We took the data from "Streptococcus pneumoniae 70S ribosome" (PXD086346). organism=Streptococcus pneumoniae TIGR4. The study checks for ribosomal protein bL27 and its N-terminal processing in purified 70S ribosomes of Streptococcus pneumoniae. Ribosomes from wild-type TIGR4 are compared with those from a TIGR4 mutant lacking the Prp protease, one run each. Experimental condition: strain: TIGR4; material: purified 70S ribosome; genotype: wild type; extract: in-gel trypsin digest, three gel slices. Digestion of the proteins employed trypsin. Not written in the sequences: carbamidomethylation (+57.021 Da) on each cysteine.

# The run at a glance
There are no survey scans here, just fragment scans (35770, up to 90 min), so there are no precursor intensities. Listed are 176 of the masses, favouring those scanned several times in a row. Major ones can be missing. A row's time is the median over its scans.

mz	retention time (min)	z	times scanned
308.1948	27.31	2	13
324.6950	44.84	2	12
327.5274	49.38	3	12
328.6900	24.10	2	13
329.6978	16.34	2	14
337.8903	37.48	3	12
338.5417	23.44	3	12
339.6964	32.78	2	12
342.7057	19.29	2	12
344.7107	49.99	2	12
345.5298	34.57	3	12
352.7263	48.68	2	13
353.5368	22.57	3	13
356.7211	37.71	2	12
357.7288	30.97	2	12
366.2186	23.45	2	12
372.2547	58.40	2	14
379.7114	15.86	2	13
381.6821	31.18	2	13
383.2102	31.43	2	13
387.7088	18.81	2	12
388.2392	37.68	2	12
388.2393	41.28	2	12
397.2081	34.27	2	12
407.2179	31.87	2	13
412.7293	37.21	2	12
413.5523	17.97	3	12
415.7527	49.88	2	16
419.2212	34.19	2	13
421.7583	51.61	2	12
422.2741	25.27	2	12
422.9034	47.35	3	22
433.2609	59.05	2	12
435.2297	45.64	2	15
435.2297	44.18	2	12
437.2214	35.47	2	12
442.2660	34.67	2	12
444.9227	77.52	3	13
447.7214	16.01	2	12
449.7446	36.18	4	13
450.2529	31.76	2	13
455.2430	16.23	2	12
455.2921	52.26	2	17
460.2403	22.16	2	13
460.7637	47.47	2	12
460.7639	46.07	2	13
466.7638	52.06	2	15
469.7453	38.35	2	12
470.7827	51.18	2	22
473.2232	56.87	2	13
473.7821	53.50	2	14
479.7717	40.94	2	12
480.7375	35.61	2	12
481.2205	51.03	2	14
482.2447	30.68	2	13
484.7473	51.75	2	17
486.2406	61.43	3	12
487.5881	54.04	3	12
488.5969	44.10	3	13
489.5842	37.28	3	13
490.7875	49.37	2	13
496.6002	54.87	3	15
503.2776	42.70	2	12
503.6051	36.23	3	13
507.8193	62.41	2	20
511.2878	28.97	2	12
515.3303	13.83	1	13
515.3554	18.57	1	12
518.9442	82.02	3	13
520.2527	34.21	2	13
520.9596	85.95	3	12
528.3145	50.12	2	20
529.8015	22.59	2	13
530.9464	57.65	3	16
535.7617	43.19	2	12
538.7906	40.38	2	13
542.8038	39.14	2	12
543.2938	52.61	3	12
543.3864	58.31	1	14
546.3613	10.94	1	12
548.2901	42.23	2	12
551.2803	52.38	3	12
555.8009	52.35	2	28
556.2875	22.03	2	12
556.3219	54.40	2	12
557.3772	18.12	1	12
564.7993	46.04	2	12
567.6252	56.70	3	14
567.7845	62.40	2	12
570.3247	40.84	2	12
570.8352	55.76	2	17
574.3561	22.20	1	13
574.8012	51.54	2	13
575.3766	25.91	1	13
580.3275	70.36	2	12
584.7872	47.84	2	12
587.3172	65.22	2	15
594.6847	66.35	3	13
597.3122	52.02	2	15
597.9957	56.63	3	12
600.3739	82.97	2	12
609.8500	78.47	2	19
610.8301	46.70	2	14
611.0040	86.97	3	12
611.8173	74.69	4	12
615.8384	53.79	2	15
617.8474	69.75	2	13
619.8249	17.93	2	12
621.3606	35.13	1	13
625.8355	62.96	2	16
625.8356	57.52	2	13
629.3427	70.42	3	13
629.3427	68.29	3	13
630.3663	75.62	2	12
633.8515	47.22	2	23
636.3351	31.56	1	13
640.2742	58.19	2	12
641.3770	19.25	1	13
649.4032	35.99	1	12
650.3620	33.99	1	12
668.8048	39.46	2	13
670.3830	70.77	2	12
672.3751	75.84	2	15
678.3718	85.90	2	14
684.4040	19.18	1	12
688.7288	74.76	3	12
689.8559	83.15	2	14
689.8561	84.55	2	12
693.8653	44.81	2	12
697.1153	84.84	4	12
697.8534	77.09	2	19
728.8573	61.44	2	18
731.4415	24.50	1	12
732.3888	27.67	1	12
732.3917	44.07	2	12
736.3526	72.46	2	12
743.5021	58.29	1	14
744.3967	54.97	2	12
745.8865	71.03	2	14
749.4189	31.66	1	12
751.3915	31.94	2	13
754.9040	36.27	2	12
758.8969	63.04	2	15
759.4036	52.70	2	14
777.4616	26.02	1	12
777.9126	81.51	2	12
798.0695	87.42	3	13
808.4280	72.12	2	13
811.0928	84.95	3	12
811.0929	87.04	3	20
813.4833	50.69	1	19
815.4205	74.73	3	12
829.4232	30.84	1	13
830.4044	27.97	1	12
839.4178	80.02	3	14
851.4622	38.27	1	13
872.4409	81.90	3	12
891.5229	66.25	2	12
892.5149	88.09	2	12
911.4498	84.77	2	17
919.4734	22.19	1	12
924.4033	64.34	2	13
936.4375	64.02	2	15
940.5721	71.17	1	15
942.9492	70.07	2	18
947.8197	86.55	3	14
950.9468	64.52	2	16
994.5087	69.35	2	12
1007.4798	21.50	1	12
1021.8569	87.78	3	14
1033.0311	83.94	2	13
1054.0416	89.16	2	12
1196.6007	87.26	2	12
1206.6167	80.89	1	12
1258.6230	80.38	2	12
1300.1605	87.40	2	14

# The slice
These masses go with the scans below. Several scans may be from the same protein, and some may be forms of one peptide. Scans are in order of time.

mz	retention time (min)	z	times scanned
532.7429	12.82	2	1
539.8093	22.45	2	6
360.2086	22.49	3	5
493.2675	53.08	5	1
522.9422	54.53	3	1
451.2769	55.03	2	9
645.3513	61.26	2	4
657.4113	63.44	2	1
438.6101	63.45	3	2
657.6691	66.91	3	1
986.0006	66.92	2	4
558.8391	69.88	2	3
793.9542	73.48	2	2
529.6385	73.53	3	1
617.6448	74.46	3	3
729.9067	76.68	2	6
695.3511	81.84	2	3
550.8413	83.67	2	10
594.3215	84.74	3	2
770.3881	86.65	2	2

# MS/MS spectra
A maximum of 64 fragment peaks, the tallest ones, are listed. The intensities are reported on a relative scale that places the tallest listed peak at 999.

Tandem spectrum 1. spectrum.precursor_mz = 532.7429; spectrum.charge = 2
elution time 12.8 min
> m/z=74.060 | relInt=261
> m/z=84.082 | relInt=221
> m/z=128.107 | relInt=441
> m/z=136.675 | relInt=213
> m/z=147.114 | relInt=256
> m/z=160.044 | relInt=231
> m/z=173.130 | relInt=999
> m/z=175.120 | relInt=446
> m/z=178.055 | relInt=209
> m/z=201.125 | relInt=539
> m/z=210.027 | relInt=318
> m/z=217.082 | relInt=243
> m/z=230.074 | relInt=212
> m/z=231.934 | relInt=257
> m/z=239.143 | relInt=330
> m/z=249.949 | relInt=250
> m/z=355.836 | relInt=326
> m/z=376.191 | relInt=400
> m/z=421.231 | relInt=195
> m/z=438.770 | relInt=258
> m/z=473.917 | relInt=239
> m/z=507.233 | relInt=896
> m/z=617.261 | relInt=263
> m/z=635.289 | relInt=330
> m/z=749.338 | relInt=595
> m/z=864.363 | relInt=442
Candidates, best first:
#1 VTDNQMNSR | high
From: Cd(2+)-exporting ATPase (SP_2101, A0A0H2US09)
Peak annotations: 175.120 y1 | 376.191 y3 | 507.233 y4 | 635.289 y5 | 749.338 y6 | 864.363 y7 | 201.125 b2 | 173.130 a2 | 217.082 int. TD | 74.060 Imm-T

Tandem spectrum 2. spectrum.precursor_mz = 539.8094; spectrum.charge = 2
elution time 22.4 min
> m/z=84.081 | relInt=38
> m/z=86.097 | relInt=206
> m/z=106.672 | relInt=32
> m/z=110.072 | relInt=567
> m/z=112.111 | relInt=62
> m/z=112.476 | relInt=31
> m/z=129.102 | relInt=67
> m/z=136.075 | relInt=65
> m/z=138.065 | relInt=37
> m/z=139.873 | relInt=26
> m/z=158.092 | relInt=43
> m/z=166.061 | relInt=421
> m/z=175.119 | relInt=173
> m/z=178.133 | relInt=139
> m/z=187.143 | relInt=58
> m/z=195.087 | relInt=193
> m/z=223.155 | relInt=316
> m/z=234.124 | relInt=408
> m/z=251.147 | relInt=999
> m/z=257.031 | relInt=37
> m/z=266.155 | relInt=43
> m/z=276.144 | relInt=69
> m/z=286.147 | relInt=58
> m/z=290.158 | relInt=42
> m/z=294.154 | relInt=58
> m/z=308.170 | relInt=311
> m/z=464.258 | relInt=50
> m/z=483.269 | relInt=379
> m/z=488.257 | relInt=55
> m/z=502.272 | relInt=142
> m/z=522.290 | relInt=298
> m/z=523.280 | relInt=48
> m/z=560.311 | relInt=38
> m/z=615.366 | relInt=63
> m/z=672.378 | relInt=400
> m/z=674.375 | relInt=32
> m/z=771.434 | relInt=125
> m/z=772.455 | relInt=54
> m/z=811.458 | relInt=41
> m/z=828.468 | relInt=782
Candidates, best first:
#1 LHGVGIAQQR | high
From: SPFH domain/Band 7 family (SP_2156, A0A0H2US83)
Peak annotations: 175.119 y1 | 502.272 y4 | 615.366 y5 | 672.378 y6 | 771.434 y7 | 828.468 y8 | 483.269 y9++ | 251.147 b2 | 308.170 b3 | 464.258 b5 | 158.092 y1-NH3 | 286.147 y2-NH3 | 811.458 y8-NH3 | 290.158 b3-H2O | 223.155 a2 | 195.087 int. HG | 294.154 int. HGV | 86.097 Imm-L/I | 110.072 Imm-H

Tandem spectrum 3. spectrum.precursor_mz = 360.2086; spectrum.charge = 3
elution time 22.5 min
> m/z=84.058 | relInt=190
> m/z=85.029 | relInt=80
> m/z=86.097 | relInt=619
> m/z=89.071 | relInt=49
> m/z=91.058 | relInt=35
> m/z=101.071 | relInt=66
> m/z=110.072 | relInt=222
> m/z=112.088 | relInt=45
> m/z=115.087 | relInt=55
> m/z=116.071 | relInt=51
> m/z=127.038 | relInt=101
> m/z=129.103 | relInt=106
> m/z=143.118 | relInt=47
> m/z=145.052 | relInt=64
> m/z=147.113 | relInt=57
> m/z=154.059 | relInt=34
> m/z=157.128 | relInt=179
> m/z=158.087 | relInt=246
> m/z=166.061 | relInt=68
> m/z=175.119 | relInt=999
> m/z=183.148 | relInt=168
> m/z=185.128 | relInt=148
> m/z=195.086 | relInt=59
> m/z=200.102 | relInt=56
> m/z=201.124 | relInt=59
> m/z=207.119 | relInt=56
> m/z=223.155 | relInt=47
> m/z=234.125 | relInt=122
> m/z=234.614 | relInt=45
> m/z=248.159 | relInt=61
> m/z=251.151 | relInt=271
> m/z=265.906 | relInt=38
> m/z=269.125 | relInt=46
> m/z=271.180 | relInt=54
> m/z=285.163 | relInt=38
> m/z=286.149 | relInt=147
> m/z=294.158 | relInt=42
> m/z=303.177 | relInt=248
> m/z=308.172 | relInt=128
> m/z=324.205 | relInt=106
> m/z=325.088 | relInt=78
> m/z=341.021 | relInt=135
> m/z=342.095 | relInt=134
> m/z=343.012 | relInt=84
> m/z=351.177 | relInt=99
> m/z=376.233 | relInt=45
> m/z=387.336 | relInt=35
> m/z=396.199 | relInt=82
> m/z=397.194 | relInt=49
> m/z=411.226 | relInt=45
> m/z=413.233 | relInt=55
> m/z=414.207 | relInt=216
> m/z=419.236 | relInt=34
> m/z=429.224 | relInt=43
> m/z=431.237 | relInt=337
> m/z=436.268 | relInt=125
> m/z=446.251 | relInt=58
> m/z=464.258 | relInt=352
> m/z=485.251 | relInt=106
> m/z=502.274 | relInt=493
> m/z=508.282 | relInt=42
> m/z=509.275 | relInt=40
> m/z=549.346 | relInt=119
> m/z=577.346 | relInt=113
Same neutral mass as scan 2, in a different charge state and at about the same time. The peaks in common include scan 2's b2, b3, b5, y1 and y4.
Candidates, best first:
#1 LHGVGIAQQR | high
From: SPFH domain/Band 7 family (SP_2156, A0A0H2US83)
Peak annotations: 175.119 y1 | 303.177 y2 | 431.237 y3 | 502.274 y4 | 251.151 b2 | 308.172 b3 | 464.258 b5 | 577.346 b6 | 286.149 y2-NH3 | 414.207 y3-NH3 | 485.251 y4-NH3 | 446.251 b5-H2O | 223.155 a2 | 436.268 a5 | 185.128 int. IA | 195.086 int. HG | 200.102 int. AQ | 294.158 int. HGV | 351.177 int. HGVG | 86.097 Imm-L/I | 101.071 Imm-Q | 110.072 Imm-H | 112.088 Imm-R-NH3

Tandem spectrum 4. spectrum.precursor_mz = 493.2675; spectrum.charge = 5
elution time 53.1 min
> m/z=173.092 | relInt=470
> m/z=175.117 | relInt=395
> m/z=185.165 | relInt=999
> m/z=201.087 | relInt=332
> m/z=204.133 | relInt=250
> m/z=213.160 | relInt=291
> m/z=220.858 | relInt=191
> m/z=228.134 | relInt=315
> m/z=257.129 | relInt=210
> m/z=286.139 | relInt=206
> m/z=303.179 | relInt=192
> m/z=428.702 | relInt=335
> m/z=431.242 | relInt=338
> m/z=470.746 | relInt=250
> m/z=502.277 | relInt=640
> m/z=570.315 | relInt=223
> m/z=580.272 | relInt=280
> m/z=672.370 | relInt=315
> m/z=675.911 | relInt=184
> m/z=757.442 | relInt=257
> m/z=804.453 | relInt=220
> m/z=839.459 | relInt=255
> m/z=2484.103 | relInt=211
Against scan 2, this peptide measures about 1383.70 Da heavier. The peaks in common include that scan's y1, y4 and y6.
Candidates, best first:
#1 IVTAAEAEAEKDRLHGVGIAQQR | fairly high
From: SPFH domain/Band 7 family (SP_2156, A0A0H2US83)
Peak annotations: 175.117 y1 | 303.179 y2 | 431.242 y3 | 502.277 y4 | 672.370 y6 | 839.459 y15++ | 213.160 b2 | 185.165 a2 | 173.092 int. TA | 201.087 int. AE

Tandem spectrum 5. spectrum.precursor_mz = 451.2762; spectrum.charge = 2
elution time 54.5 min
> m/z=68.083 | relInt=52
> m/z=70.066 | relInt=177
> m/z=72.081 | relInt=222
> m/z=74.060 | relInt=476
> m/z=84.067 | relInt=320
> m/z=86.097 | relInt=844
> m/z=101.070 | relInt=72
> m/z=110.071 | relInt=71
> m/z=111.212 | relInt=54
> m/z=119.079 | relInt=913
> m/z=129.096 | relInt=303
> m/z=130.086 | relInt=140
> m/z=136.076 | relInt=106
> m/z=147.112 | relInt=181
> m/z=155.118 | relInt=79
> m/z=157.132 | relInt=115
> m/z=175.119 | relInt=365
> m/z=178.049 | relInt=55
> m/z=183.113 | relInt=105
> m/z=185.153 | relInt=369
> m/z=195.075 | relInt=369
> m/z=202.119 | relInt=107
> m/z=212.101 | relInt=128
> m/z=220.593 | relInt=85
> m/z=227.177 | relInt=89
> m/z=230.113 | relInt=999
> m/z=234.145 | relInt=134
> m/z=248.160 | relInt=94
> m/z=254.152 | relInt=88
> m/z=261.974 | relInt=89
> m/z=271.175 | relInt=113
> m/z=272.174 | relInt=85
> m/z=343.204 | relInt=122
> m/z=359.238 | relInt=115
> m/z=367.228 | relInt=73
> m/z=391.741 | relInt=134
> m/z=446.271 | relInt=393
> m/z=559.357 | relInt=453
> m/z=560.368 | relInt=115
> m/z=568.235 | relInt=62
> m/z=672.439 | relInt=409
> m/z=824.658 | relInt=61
Candidates, best first:
#1 TQILSALR | high
From: SPFH domain/Band 7 family (SP_2156, A0A0H2US83)
Peak annotations: 175.119 y1 | 359.238 y3 | 446.271 y4 | 559.357 y5 | 672.439 y6 | 230.113 b2 | 271.175 y2-NH3 | 391.741 y7-H2O++ | 212.101 b2-H2O | 74.060 a1 | 202.119 a2 | 227.177 int. IL | 86.097 Imm-L/I | 101.070 Imm-Q

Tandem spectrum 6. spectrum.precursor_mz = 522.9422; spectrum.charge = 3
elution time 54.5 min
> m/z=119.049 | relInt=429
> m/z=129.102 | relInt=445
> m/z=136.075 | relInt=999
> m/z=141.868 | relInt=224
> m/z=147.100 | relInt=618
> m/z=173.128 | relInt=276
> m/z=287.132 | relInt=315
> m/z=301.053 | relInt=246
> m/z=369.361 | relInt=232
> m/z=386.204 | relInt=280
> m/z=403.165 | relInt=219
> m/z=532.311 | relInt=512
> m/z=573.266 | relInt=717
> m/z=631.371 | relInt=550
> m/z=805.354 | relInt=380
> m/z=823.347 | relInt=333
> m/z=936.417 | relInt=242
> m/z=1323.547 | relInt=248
Candidates, best first:
#1 REESAYSIVSGAAVK | fairly high
From: Cd(2+)-exporting ATPase (SP_2101, A0A0H2US09)
Peak annotations: 532.311 y6 | 631.371 y7 | 573.266 b5 | 287.132 b5++ | 823.347 b7 | 936.417 b8 | 129.102 y1-H2O | 805.354 b7-H2O | 136.075 Imm-Y

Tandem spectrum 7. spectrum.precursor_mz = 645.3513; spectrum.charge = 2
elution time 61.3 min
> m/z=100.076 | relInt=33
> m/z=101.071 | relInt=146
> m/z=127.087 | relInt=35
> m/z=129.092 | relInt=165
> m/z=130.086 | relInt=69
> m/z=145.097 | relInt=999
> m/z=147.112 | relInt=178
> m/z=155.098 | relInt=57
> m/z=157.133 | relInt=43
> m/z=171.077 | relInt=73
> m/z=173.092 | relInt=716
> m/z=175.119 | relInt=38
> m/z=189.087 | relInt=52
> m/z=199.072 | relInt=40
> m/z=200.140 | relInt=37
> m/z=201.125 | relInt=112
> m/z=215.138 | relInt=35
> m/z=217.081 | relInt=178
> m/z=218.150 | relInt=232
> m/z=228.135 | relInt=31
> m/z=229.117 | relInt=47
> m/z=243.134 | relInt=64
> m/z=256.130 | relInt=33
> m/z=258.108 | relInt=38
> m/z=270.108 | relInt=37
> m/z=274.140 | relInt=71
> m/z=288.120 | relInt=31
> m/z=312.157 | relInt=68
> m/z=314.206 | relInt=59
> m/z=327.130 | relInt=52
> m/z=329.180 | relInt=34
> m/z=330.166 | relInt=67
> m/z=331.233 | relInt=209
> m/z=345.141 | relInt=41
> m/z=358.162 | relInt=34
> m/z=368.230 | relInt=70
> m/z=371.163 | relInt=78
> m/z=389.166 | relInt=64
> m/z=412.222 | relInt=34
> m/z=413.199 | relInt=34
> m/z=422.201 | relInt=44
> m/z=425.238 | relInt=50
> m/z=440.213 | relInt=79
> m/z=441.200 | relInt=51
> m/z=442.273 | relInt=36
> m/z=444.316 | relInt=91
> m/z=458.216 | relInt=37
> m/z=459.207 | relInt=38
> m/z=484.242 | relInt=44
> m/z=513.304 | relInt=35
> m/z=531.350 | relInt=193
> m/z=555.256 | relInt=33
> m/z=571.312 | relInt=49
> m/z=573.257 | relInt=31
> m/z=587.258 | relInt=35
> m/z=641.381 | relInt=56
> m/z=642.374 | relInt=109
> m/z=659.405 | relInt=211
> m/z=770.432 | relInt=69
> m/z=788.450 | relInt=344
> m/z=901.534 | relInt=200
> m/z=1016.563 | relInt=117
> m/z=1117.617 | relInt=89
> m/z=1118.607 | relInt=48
Candidates, best first:
#1 TATDLEQSLLAK | high
From: Cd(2+)-exporting ATPase (SP_2101, A0A0H2US09)
Peak annotations: 147.112 y1 | 218.150 y2 | 331.233 y3 | 444.316 y4 | 531.350 y5 | 659.405 y6 | 788.450 y7 | 901.534 y8 | 1016.563 y9 | 1117.617 y10 | 173.092 b2 | 274.140 b3 | 389.166 b4 | 130.086 y1-NH3 | 200.140 y2-H2O | 201.125 y2-NH3 | 314.206 y3-NH3 | 256.130 b3-H2O | 484.242 b5-H2O | 145.097 a2 | 189.087 int. TD-CO | 199.072 int. TD-H2O | 215.138 int. LE-CO | 217.081 int. TD | 229.117 int. DL | 243.134 int. LE | 258.108 int. EQ | 270.108 int. ATD-H2O | 288.120 int. ATD | 312.157 int. TDL-H2O | 327.130 int. EQS-H2O | 329.180 int. QSL | 330.166 int. TDL | 345.141 int. EQS | 358.162 int. DLE | 459.207 int. TDLE | 101.071 Imm-Q

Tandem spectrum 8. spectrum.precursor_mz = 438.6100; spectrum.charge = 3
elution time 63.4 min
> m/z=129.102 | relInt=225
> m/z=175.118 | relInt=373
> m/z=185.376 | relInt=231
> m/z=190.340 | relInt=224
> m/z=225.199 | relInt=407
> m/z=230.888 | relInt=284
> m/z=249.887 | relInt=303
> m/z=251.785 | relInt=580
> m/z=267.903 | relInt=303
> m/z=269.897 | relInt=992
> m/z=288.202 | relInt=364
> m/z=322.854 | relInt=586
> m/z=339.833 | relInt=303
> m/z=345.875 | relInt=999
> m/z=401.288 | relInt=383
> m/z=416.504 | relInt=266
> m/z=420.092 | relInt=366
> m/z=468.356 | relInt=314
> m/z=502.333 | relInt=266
Candidates, best first:
#1 KLILATGDTLIR | fairly high
From: Cd(2+)-exporting ATPase (SP_2101, A0A0H2US09)
Peak annotations: 175.118 y1 | 288.202 y2 | 401.288 y3 | 502.333 y4 | 468.356 b4

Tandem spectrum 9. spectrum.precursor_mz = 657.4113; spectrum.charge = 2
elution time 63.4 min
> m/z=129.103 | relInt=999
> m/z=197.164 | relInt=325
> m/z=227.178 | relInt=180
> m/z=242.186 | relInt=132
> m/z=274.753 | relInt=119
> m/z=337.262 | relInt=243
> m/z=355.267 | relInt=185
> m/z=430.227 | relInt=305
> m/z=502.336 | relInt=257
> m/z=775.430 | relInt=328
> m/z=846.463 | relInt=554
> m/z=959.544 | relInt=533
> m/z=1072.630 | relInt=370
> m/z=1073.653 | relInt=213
Candidates, best first:
#1 KLILATGDTLIR | fairly high
From: Cd(2+)-exporting ATPase (SP_2101, A0A0H2US09)
Peak annotations: 502.336 y4 | 775.430 y7 | 846.463 y8 | 959.544 y9 | 1072.630 y10 | 242.186 b2 | 355.267 b3 | 337.262 b3-H2O

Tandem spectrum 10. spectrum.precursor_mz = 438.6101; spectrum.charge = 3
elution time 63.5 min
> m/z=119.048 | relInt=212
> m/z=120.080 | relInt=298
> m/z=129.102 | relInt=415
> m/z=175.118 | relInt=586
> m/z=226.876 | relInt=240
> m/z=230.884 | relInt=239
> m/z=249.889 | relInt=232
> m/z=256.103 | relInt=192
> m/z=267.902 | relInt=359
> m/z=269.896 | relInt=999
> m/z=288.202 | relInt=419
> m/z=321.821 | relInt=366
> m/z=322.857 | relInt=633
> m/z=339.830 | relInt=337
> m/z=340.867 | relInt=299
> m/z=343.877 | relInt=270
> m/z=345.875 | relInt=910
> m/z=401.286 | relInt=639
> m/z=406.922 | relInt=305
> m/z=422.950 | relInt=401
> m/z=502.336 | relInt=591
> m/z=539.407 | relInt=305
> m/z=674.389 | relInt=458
Same precursor as scan 8 and at about the same time. Shared peaks include that scan's y1, y2, y3 and y4.
Candidates, best first:
#1 KLILATGDTLIR | fairly high
From: Cd(2+)-exporting ATPase (SP_2101, A0A0H2US09)
Peak annotations: 175.118 y1 | 288.202 y2 | 401.286 y3 | 502.336 y4 | 674.389 y6

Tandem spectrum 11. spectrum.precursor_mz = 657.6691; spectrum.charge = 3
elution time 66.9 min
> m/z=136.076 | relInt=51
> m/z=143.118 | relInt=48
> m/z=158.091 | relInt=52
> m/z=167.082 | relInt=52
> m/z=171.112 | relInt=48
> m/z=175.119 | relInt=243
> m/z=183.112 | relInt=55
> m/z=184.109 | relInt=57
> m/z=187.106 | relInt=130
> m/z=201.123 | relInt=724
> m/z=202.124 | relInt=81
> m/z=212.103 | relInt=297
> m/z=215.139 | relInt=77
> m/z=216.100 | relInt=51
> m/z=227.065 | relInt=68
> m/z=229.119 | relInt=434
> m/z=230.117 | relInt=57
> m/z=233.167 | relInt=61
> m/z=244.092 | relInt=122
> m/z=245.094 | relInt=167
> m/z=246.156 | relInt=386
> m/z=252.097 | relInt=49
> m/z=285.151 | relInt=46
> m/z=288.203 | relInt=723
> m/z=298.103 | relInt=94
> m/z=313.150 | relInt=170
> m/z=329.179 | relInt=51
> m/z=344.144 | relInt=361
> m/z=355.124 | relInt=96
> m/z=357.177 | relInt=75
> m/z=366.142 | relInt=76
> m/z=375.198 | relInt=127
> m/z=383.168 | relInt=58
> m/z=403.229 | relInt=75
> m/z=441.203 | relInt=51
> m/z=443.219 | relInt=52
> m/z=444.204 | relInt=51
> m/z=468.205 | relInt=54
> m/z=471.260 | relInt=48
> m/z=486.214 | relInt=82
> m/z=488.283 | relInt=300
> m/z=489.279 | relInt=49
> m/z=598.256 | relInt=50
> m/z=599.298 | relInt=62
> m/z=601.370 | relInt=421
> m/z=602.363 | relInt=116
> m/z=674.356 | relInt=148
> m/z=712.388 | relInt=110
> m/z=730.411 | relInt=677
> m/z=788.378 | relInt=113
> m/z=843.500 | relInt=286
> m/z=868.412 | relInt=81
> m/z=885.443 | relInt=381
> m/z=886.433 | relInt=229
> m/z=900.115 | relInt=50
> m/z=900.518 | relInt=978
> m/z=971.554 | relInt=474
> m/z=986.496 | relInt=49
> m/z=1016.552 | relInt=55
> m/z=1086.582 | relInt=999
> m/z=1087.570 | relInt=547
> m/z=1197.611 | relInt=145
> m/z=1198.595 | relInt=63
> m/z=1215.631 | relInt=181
Candidates, best first:
#1 GNQTIFLPNTPNGVDDIR | fairly high
From: SPFH domain/Band 7 family (SP_2156, A0A0H2US83)
Peak annotations: 175.119 y1 | 288.203 y2 | 403.229 y3 | 674.356 y6 | 788.378 y7 | 885.443 y8 | 443.219 y8++ | 986.496 y9 | 599.298 y11++ | 158.091 y1-NH3 | 868.412 y8-NH3 | 383.168 b4-H2O
Probable second peptide in the scan: VEDAGLEILEAR (2+, m/z 657.85): 229.119 b2 | 246.156 y2 | 344.144 b3 | 375.198 y3 | 488.283 y4 | 601.370 y5 | 730.411 y6 | 843.500 y7 | 900.518 y8 | 971.554 y9 | 1086.582 y10

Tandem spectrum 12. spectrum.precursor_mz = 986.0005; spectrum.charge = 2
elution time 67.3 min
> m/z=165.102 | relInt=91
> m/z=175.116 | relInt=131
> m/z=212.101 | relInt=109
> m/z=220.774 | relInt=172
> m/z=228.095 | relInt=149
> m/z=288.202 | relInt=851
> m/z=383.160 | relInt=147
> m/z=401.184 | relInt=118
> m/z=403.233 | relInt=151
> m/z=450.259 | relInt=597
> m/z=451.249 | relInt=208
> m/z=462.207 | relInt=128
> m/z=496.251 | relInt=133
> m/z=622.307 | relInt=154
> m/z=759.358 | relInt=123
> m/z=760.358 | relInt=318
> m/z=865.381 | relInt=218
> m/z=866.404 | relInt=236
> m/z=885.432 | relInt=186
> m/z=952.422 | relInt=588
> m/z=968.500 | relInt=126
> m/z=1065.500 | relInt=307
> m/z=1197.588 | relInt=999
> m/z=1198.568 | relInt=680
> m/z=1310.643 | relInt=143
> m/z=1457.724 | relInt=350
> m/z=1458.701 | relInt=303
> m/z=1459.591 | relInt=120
The same neutral mass as scan 11, at another charge and at about the same time. Shared peaks include scan 11's y1, y2, y3 and y8.
Candidates, best first:
#1 GNQTIFLPNTPNGVDDIR | fairly high
From: SPFH domain/Band 7 family (SP_2156, A0A0H2US83)
Peak annotations: 175.116 y1 | 288.202 y2 | 403.233 y3 | 885.432 y8 | 1197.588 y11 | 1457.724 y13 | 401.184 b4 | 383.160 b4-H2O | 496.251 b5-H2O | 968.500 b9-NH3 | 212.101 int. PN

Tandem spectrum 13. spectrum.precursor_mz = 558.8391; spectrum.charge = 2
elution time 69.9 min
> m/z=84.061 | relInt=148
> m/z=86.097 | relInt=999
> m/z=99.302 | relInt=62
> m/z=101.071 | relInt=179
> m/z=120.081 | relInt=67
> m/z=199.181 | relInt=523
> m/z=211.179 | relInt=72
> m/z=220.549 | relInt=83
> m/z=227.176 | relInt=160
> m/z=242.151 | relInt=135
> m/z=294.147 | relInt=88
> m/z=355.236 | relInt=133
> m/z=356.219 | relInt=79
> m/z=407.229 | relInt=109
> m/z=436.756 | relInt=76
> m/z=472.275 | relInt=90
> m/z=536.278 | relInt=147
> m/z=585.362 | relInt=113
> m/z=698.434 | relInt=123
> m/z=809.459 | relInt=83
Candidates, best first:
#1 ILQLIELM[Oxidation]K | low
#2 LLQLIELM[Oxidation]K | low
From: Cd(2+)-exporting ATPase (SP_2101, A0A0H2US09)
Peak annotations (first sequence): 294.147 y2 | 407.229 y3 | 536.278 y4 | 227.176 b2 | 355.236 b3 | 472.275 y4-CH4SO | 585.362 y5-CH4SO | 436.756 y7-H2O++ | 199.181 a2 | 242.151 int. LQ | 356.219 int. LIE | 86.097 Imm-L/I | 101.071 Imm-Q

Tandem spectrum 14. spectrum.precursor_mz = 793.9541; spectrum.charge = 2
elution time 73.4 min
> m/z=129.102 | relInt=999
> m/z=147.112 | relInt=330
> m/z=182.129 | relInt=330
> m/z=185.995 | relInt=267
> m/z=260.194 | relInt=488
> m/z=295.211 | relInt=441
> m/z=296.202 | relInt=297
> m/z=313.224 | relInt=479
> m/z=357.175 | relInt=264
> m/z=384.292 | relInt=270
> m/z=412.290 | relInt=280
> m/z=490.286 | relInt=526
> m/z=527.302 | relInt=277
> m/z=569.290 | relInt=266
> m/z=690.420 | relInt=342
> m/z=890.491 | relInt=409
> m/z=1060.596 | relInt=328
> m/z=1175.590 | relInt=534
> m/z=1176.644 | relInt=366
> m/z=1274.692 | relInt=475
Candidates, best first:
#1 KAIVDGLAESITELK | high
From: SPFH domain/Band 7 family (SP_2156, A0A0H2US83)
Peak annotations: 147.112 y1 | 260.194 y2 | 490.286 y4 | 890.491 y8 | 1060.596 y10 | 1274.692 y12 | 313.224 b3 | 412.290 b4 | 129.102 y1-H2O | 182.129 b2-H2O | 295.211 b3-H2O | 296.202 b3-NH3 | 357.175 int. DGLA

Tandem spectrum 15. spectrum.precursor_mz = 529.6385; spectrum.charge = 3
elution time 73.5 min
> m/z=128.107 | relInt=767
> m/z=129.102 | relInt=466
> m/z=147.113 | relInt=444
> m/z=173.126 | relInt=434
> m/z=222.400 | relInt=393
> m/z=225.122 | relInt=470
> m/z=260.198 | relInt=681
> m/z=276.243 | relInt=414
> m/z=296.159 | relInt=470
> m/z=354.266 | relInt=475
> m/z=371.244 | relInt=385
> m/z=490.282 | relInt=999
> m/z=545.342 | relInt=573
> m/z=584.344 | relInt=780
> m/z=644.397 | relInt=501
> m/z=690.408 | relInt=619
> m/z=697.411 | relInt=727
Same neutral mass as scan 14, in a different charge state and at about the same time. The peaks in common include that scan's y1, y2 and y4.
Candidates, best first:
#1 KAIVDGLAESITELK | fairly high
From: SPFH domain/Band 7 family (SP_2156, A0A0H2US83)
Peak annotations: 147.113 y1 | 260.198 y2 | 490.282 y4 | 690.408 y6 | 584.344 b6 | 129.102 y1-H2O

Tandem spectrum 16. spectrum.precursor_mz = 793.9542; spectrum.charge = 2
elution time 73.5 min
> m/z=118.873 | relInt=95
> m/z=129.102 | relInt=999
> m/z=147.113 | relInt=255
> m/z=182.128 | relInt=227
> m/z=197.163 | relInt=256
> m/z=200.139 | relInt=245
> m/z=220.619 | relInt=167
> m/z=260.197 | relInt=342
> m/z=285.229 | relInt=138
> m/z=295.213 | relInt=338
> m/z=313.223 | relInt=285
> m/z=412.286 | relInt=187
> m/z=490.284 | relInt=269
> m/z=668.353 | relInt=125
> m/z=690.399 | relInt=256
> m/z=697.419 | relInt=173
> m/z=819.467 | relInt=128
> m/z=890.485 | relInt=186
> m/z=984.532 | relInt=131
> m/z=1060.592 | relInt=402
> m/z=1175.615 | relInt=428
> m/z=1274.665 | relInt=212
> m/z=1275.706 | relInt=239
The same neutral mass as scan 15, at another charge and at about the same time. Shared peaks include scan 15's y1, y2, y4 and y6.
Candidates, best first:
#1 KAIVDGLAESITELK | high
From: SPFH domain/Band 7 family (SP_2156, A0A0H2US83)
Peak annotations: 147.113 y1 | 260.197 y2 | 490.284 y4 | 690.399 y6 | 890.485 y8 | 1060.592 y10 | 1175.615 y11 | 1274.665 y12 | 200.139 b2 | 313.223 b3 | 412.286 b4 | 697.419 b7 | 984.532 b10 | 129.102 y1-H2O | 182.128 b2-H2O | 295.213 b3-H2O | 285.229 a3

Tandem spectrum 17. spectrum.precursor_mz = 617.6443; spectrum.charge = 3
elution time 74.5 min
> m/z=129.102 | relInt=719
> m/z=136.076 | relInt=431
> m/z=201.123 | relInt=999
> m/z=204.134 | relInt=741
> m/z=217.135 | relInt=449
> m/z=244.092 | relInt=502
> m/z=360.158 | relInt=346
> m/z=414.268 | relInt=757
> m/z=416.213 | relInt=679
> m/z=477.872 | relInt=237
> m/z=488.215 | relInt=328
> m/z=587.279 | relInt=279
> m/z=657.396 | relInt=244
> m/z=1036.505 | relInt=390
Candidates, best first:
#1 DLPFDQVYTDLKPDGK | low
From: Cd(2+)-exporting ATPase (SP_2101, A0A0H2US09), if the peptide is right
Peak annotations: 204.134 y2 | 416.213 y4 | 657.396 y6 | 129.102 y1-H2O | 201.123 a2 | 244.092 int. DQ | 360.158 int. PFD | 488.215 int. PFDQ | 587.279 int. PFDQV | 136.076 Imm-Y

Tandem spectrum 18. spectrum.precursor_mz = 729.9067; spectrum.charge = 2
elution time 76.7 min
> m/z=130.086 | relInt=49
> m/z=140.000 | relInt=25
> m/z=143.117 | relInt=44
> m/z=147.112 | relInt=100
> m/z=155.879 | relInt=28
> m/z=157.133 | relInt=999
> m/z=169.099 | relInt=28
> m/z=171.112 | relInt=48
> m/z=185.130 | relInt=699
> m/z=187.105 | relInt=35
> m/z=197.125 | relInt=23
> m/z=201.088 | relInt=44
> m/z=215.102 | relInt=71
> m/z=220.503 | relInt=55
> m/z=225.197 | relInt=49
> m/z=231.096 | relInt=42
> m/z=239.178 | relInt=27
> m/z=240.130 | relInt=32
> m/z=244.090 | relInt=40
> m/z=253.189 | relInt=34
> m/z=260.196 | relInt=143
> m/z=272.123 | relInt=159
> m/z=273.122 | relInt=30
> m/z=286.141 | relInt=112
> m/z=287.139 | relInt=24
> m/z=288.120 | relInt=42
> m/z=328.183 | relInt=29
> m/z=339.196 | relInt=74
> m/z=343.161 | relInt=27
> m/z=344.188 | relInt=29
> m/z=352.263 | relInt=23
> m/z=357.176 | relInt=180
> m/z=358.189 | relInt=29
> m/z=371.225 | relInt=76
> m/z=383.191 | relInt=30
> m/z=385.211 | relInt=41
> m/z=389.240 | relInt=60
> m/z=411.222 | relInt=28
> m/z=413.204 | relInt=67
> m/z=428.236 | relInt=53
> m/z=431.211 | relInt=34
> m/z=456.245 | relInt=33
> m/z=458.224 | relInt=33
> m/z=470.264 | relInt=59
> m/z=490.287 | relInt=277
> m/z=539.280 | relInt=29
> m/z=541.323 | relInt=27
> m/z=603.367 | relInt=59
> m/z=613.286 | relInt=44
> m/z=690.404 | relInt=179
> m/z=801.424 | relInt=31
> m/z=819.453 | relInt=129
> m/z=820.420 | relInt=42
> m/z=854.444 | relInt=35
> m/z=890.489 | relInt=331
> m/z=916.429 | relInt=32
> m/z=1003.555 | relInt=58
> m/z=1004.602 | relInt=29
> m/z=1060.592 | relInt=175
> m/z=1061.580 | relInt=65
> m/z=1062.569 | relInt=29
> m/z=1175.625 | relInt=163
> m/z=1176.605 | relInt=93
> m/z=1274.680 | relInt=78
Compared with scan 14, this peptide measures about 128.09 Da lighter. The peaks in common include scan 14's y1, y2, y4, y8, y10 and y12. Shifted by that mass: that scan's b3 to 185.130 (b2 here).
Candidates, best first:
#1 AIVDGLAESITELK | high
From: SPFH domain/Band 7 family (SP_2156, A0A0H2US83)
Peak annotations: 147.112 y1 | 260.196 y2 | 389.240 y3 | 490.287 y4 | 603.367 y5 | 690.404 y6 | 819.453 y7 | 890.489 y8 | 1003.555 y9 | 1060.592 y10 | 1175.625 y11 | 1274.680 y12 | 185.130 b2 | 456.245 b5 | 130.086 y1-NH3 | 371.225 y3-H2O | 801.424 y7-H2O | 157.133 a2 | 143.117 int. GL-CO | 171.112 int. GL | 201.088 int. AE | 215.102 int. VD | 231.096 int. TE | 272.123 int. VDG | 286.141 int. DGL | 288.120 int. AES | 357.176 int. DGLA | 385.211 int. IVDG | 431.211 int. ESIT

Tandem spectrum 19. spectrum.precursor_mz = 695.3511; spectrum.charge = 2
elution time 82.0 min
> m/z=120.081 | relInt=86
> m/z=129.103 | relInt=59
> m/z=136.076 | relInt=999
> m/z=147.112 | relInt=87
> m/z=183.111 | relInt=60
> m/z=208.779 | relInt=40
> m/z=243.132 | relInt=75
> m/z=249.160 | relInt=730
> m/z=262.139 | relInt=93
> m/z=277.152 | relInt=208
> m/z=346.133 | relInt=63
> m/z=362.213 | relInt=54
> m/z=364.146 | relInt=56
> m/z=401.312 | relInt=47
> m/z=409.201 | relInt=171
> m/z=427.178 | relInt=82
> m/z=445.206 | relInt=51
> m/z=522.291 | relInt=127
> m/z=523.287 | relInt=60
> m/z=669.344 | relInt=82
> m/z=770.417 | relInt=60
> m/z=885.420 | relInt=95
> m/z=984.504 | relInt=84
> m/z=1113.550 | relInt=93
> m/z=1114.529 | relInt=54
Candidates, best first:
#1 YLEVDTFLFDK | high
From: Cd(2+)-exporting ATPase (SP_2101, A0A0H2US09)
Peak annotations: 147.112 y1 | 262.139 y2 | 409.201 y3 | 522.291 y4 | 770.417 y6 | 885.420 y7 | 984.504 y8 | 1113.550 y9 | 277.152 b2 | 129.103 y1-H2O | 249.160 a2 | 243.132 int. LE | 364.146 int. DTF | 120.081 Imm-F | 136.076 Imm-Y

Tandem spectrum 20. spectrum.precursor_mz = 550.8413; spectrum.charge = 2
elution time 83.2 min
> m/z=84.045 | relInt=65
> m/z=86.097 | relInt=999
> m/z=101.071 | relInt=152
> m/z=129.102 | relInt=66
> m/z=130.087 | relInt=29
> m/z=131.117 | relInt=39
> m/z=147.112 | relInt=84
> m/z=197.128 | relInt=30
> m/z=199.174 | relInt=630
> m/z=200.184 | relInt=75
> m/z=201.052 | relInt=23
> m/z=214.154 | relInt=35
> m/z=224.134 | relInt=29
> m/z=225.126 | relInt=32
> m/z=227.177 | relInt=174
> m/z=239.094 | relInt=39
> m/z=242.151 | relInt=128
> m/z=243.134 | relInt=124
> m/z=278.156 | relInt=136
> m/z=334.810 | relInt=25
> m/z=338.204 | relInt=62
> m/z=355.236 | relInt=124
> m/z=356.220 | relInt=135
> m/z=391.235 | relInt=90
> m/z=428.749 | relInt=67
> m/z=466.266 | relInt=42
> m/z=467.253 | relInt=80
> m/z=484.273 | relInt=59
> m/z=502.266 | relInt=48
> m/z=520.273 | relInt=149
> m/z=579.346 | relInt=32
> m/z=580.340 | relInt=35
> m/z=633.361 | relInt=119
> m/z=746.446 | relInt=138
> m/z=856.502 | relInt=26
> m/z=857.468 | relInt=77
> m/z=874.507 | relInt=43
Candidates, best first:
#1 ILQLIELMK | low
#2 LLQLIELMK | low
From: Cd(2+)-exporting ATPase (SP_2101, A0A0H2US09)
Peak annotations (first sequence): 147.112 y1 | 278.156 y2 | 391.235 y3 | 520.273 y4 | 633.361 y5 | 746.446 y6 | 874.507 y7 | 227.177 b2 | 355.236 b3 | 129.102 y1-H2O | 130.087 y1-NH3 | 502.266 y4-H2O | 856.502 y7-H2O | 857.468 y7-NH3 | 428.749 y7-H2O++ | 338.204 b3-NH3 | 214.154 int. LQ-CO | 242.151 int. LQ | 243.134 int. IE | 484.273 int. QLIE | 84.045 Imm-E-H2O | 86.097 Imm-L/I | 101.071 Imm-Q

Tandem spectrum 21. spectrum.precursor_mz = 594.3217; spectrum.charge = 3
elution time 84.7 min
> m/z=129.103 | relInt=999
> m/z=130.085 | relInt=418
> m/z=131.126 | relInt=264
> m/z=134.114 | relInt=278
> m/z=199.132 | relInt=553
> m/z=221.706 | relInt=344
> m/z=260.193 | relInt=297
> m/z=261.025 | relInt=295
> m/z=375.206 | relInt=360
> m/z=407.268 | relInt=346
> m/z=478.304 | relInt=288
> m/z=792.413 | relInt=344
Candidates, best first:
#1 IKEGFSVLDNAEAFLK | fairly high
From: Cd(2+)-exporting ATPase (SP_2101, A0A0H2US09)
Peak annotations: 260.193 y2 | 407.268 y3 | 478.304 y4 | 792.413 y7 | 129.103 y1-H2O | 130.085 y1-NH3

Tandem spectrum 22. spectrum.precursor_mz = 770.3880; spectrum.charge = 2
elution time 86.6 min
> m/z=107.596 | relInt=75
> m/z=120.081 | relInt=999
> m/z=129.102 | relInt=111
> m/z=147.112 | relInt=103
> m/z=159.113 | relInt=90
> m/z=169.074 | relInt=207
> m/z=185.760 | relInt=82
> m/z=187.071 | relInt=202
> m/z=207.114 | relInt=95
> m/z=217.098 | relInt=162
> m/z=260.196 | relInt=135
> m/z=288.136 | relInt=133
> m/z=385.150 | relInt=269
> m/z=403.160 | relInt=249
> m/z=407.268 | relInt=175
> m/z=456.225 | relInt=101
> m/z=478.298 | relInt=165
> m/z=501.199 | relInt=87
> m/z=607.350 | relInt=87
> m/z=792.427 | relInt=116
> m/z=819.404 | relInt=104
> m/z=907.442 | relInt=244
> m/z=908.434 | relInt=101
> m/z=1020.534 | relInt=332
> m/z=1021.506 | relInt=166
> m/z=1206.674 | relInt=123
Relative to scan 21, the neutral mass is about 241.18 Da lighter. Shared peaks include scan 21's y2, y3, y4 and y7.
Candidates, best first:
#1 EGFSVLDNAEAFLK | high
From: Cd(2+)-exporting ATPase (SP_2101, A0A0H2US09)
Peak annotations: 147.112 y1 | 260.196 y2 | 407.268 y3 | 478.298 y4 | 607.350 y5 | 792.427 y7 | 907.442 y8 | 1020.534 y9 | 187.071 b2 | 129.102 y1-H2O | 403.160 b4-H2O | 120.081 Imm-F

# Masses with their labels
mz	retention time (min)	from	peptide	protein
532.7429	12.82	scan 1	VTDNQMNSR	Cd(2+)-exporting ATPase (A0A0H2US09)
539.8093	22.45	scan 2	LHGVGIAQQR	SPFH domain/Band 7 family (A0A0H2US83)
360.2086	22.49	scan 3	LHGVGIAQQR	SPFH domain/Band 7 family (A0A0H2US83)
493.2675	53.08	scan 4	IVTAAEAEAEKDRLHGVGIAQQR	SPFH domain/Band 7 family (A0A0H2US83)
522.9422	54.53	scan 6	REESAYSIVSGAAVK	Cd(2+)-exporting ATPase (A0A0H2US09)
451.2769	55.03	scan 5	TQILSALR	SPFH domain/Band 7 family (A0A0H2US83)
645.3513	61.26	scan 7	TATDLEQSLLAK	Cd(2+)-exporting ATPase (A0A0H2US09)
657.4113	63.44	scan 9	KLILATGDTLIR	Cd(2+)-exporting ATPase (A0A0H2US09)
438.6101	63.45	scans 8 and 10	KLILATGDTLIR	Cd(2+)-exporting ATPase (A0A0H2US09)
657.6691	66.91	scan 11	GNQTIFLPNTPNGVDDIR	SPFH domain/Band 7 family (A0A0H2US83)
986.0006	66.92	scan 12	GNQTIFLPNTPNGVDDIR	SPFH domain/Band 7 family (A0A0H2US83)
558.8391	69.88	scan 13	ILQLIELM[Oxidation]K (I or L uncertain)	Cd(2+)-exporting ATPase (A0A0H2US09)
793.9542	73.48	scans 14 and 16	KAIVDGLAESITELK	SPFH domain/Band 7 family (A0A0H2US83)
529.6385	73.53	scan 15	KAIVDGLAESITELK	SPFH domain/Band 7 family (A0A0H2US83)
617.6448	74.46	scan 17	DLPFDQVYTDLKPDGK (uncertain)	Cd(2+)-exporting ATPase (A0A0H2US09), if the peptide is right
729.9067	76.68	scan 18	AIVDGLAESITELK	SPFH domain/Band 7 family (A0A0H2US83)
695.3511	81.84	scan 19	YLEVDTFLFDK	Cd(2+)-exporting ATPase (A0A0H2US09)
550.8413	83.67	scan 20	ILQLIELMK (I or L uncertain)	Cd(2+)-exporting ATPase (A0A0H2US09)
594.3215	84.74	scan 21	IKEGFSVLDNAEAFLK	Cd(2+)-exporting ATPase (A0A0H2US09)
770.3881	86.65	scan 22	EGFSVLDNAEAFLK	Cd(2+)-exporting ATPase (A0A0H2US09)

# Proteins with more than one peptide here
- Scans 1, 6, 7, 8, 9, 10, 13, 19, 20, 21 and 22: 8 peptides of Cd(2+)-exporting ATPase (SP_2101, A0A0H2US09). These scans cover residues 55-70, 87-101, 181-192, 274-291, 375-385 and 532-543 of its 687 residues. Scan 17 may belong here too.
- Scans 2, 3, 4, 5, 11, 12, 14, 15, 16 and 18: 6 peptides of SPFH domain/Band 7 family (SP_2156, A0A0H2US83). These scans cover residues 177-214 and 245-270 of its 274 residues.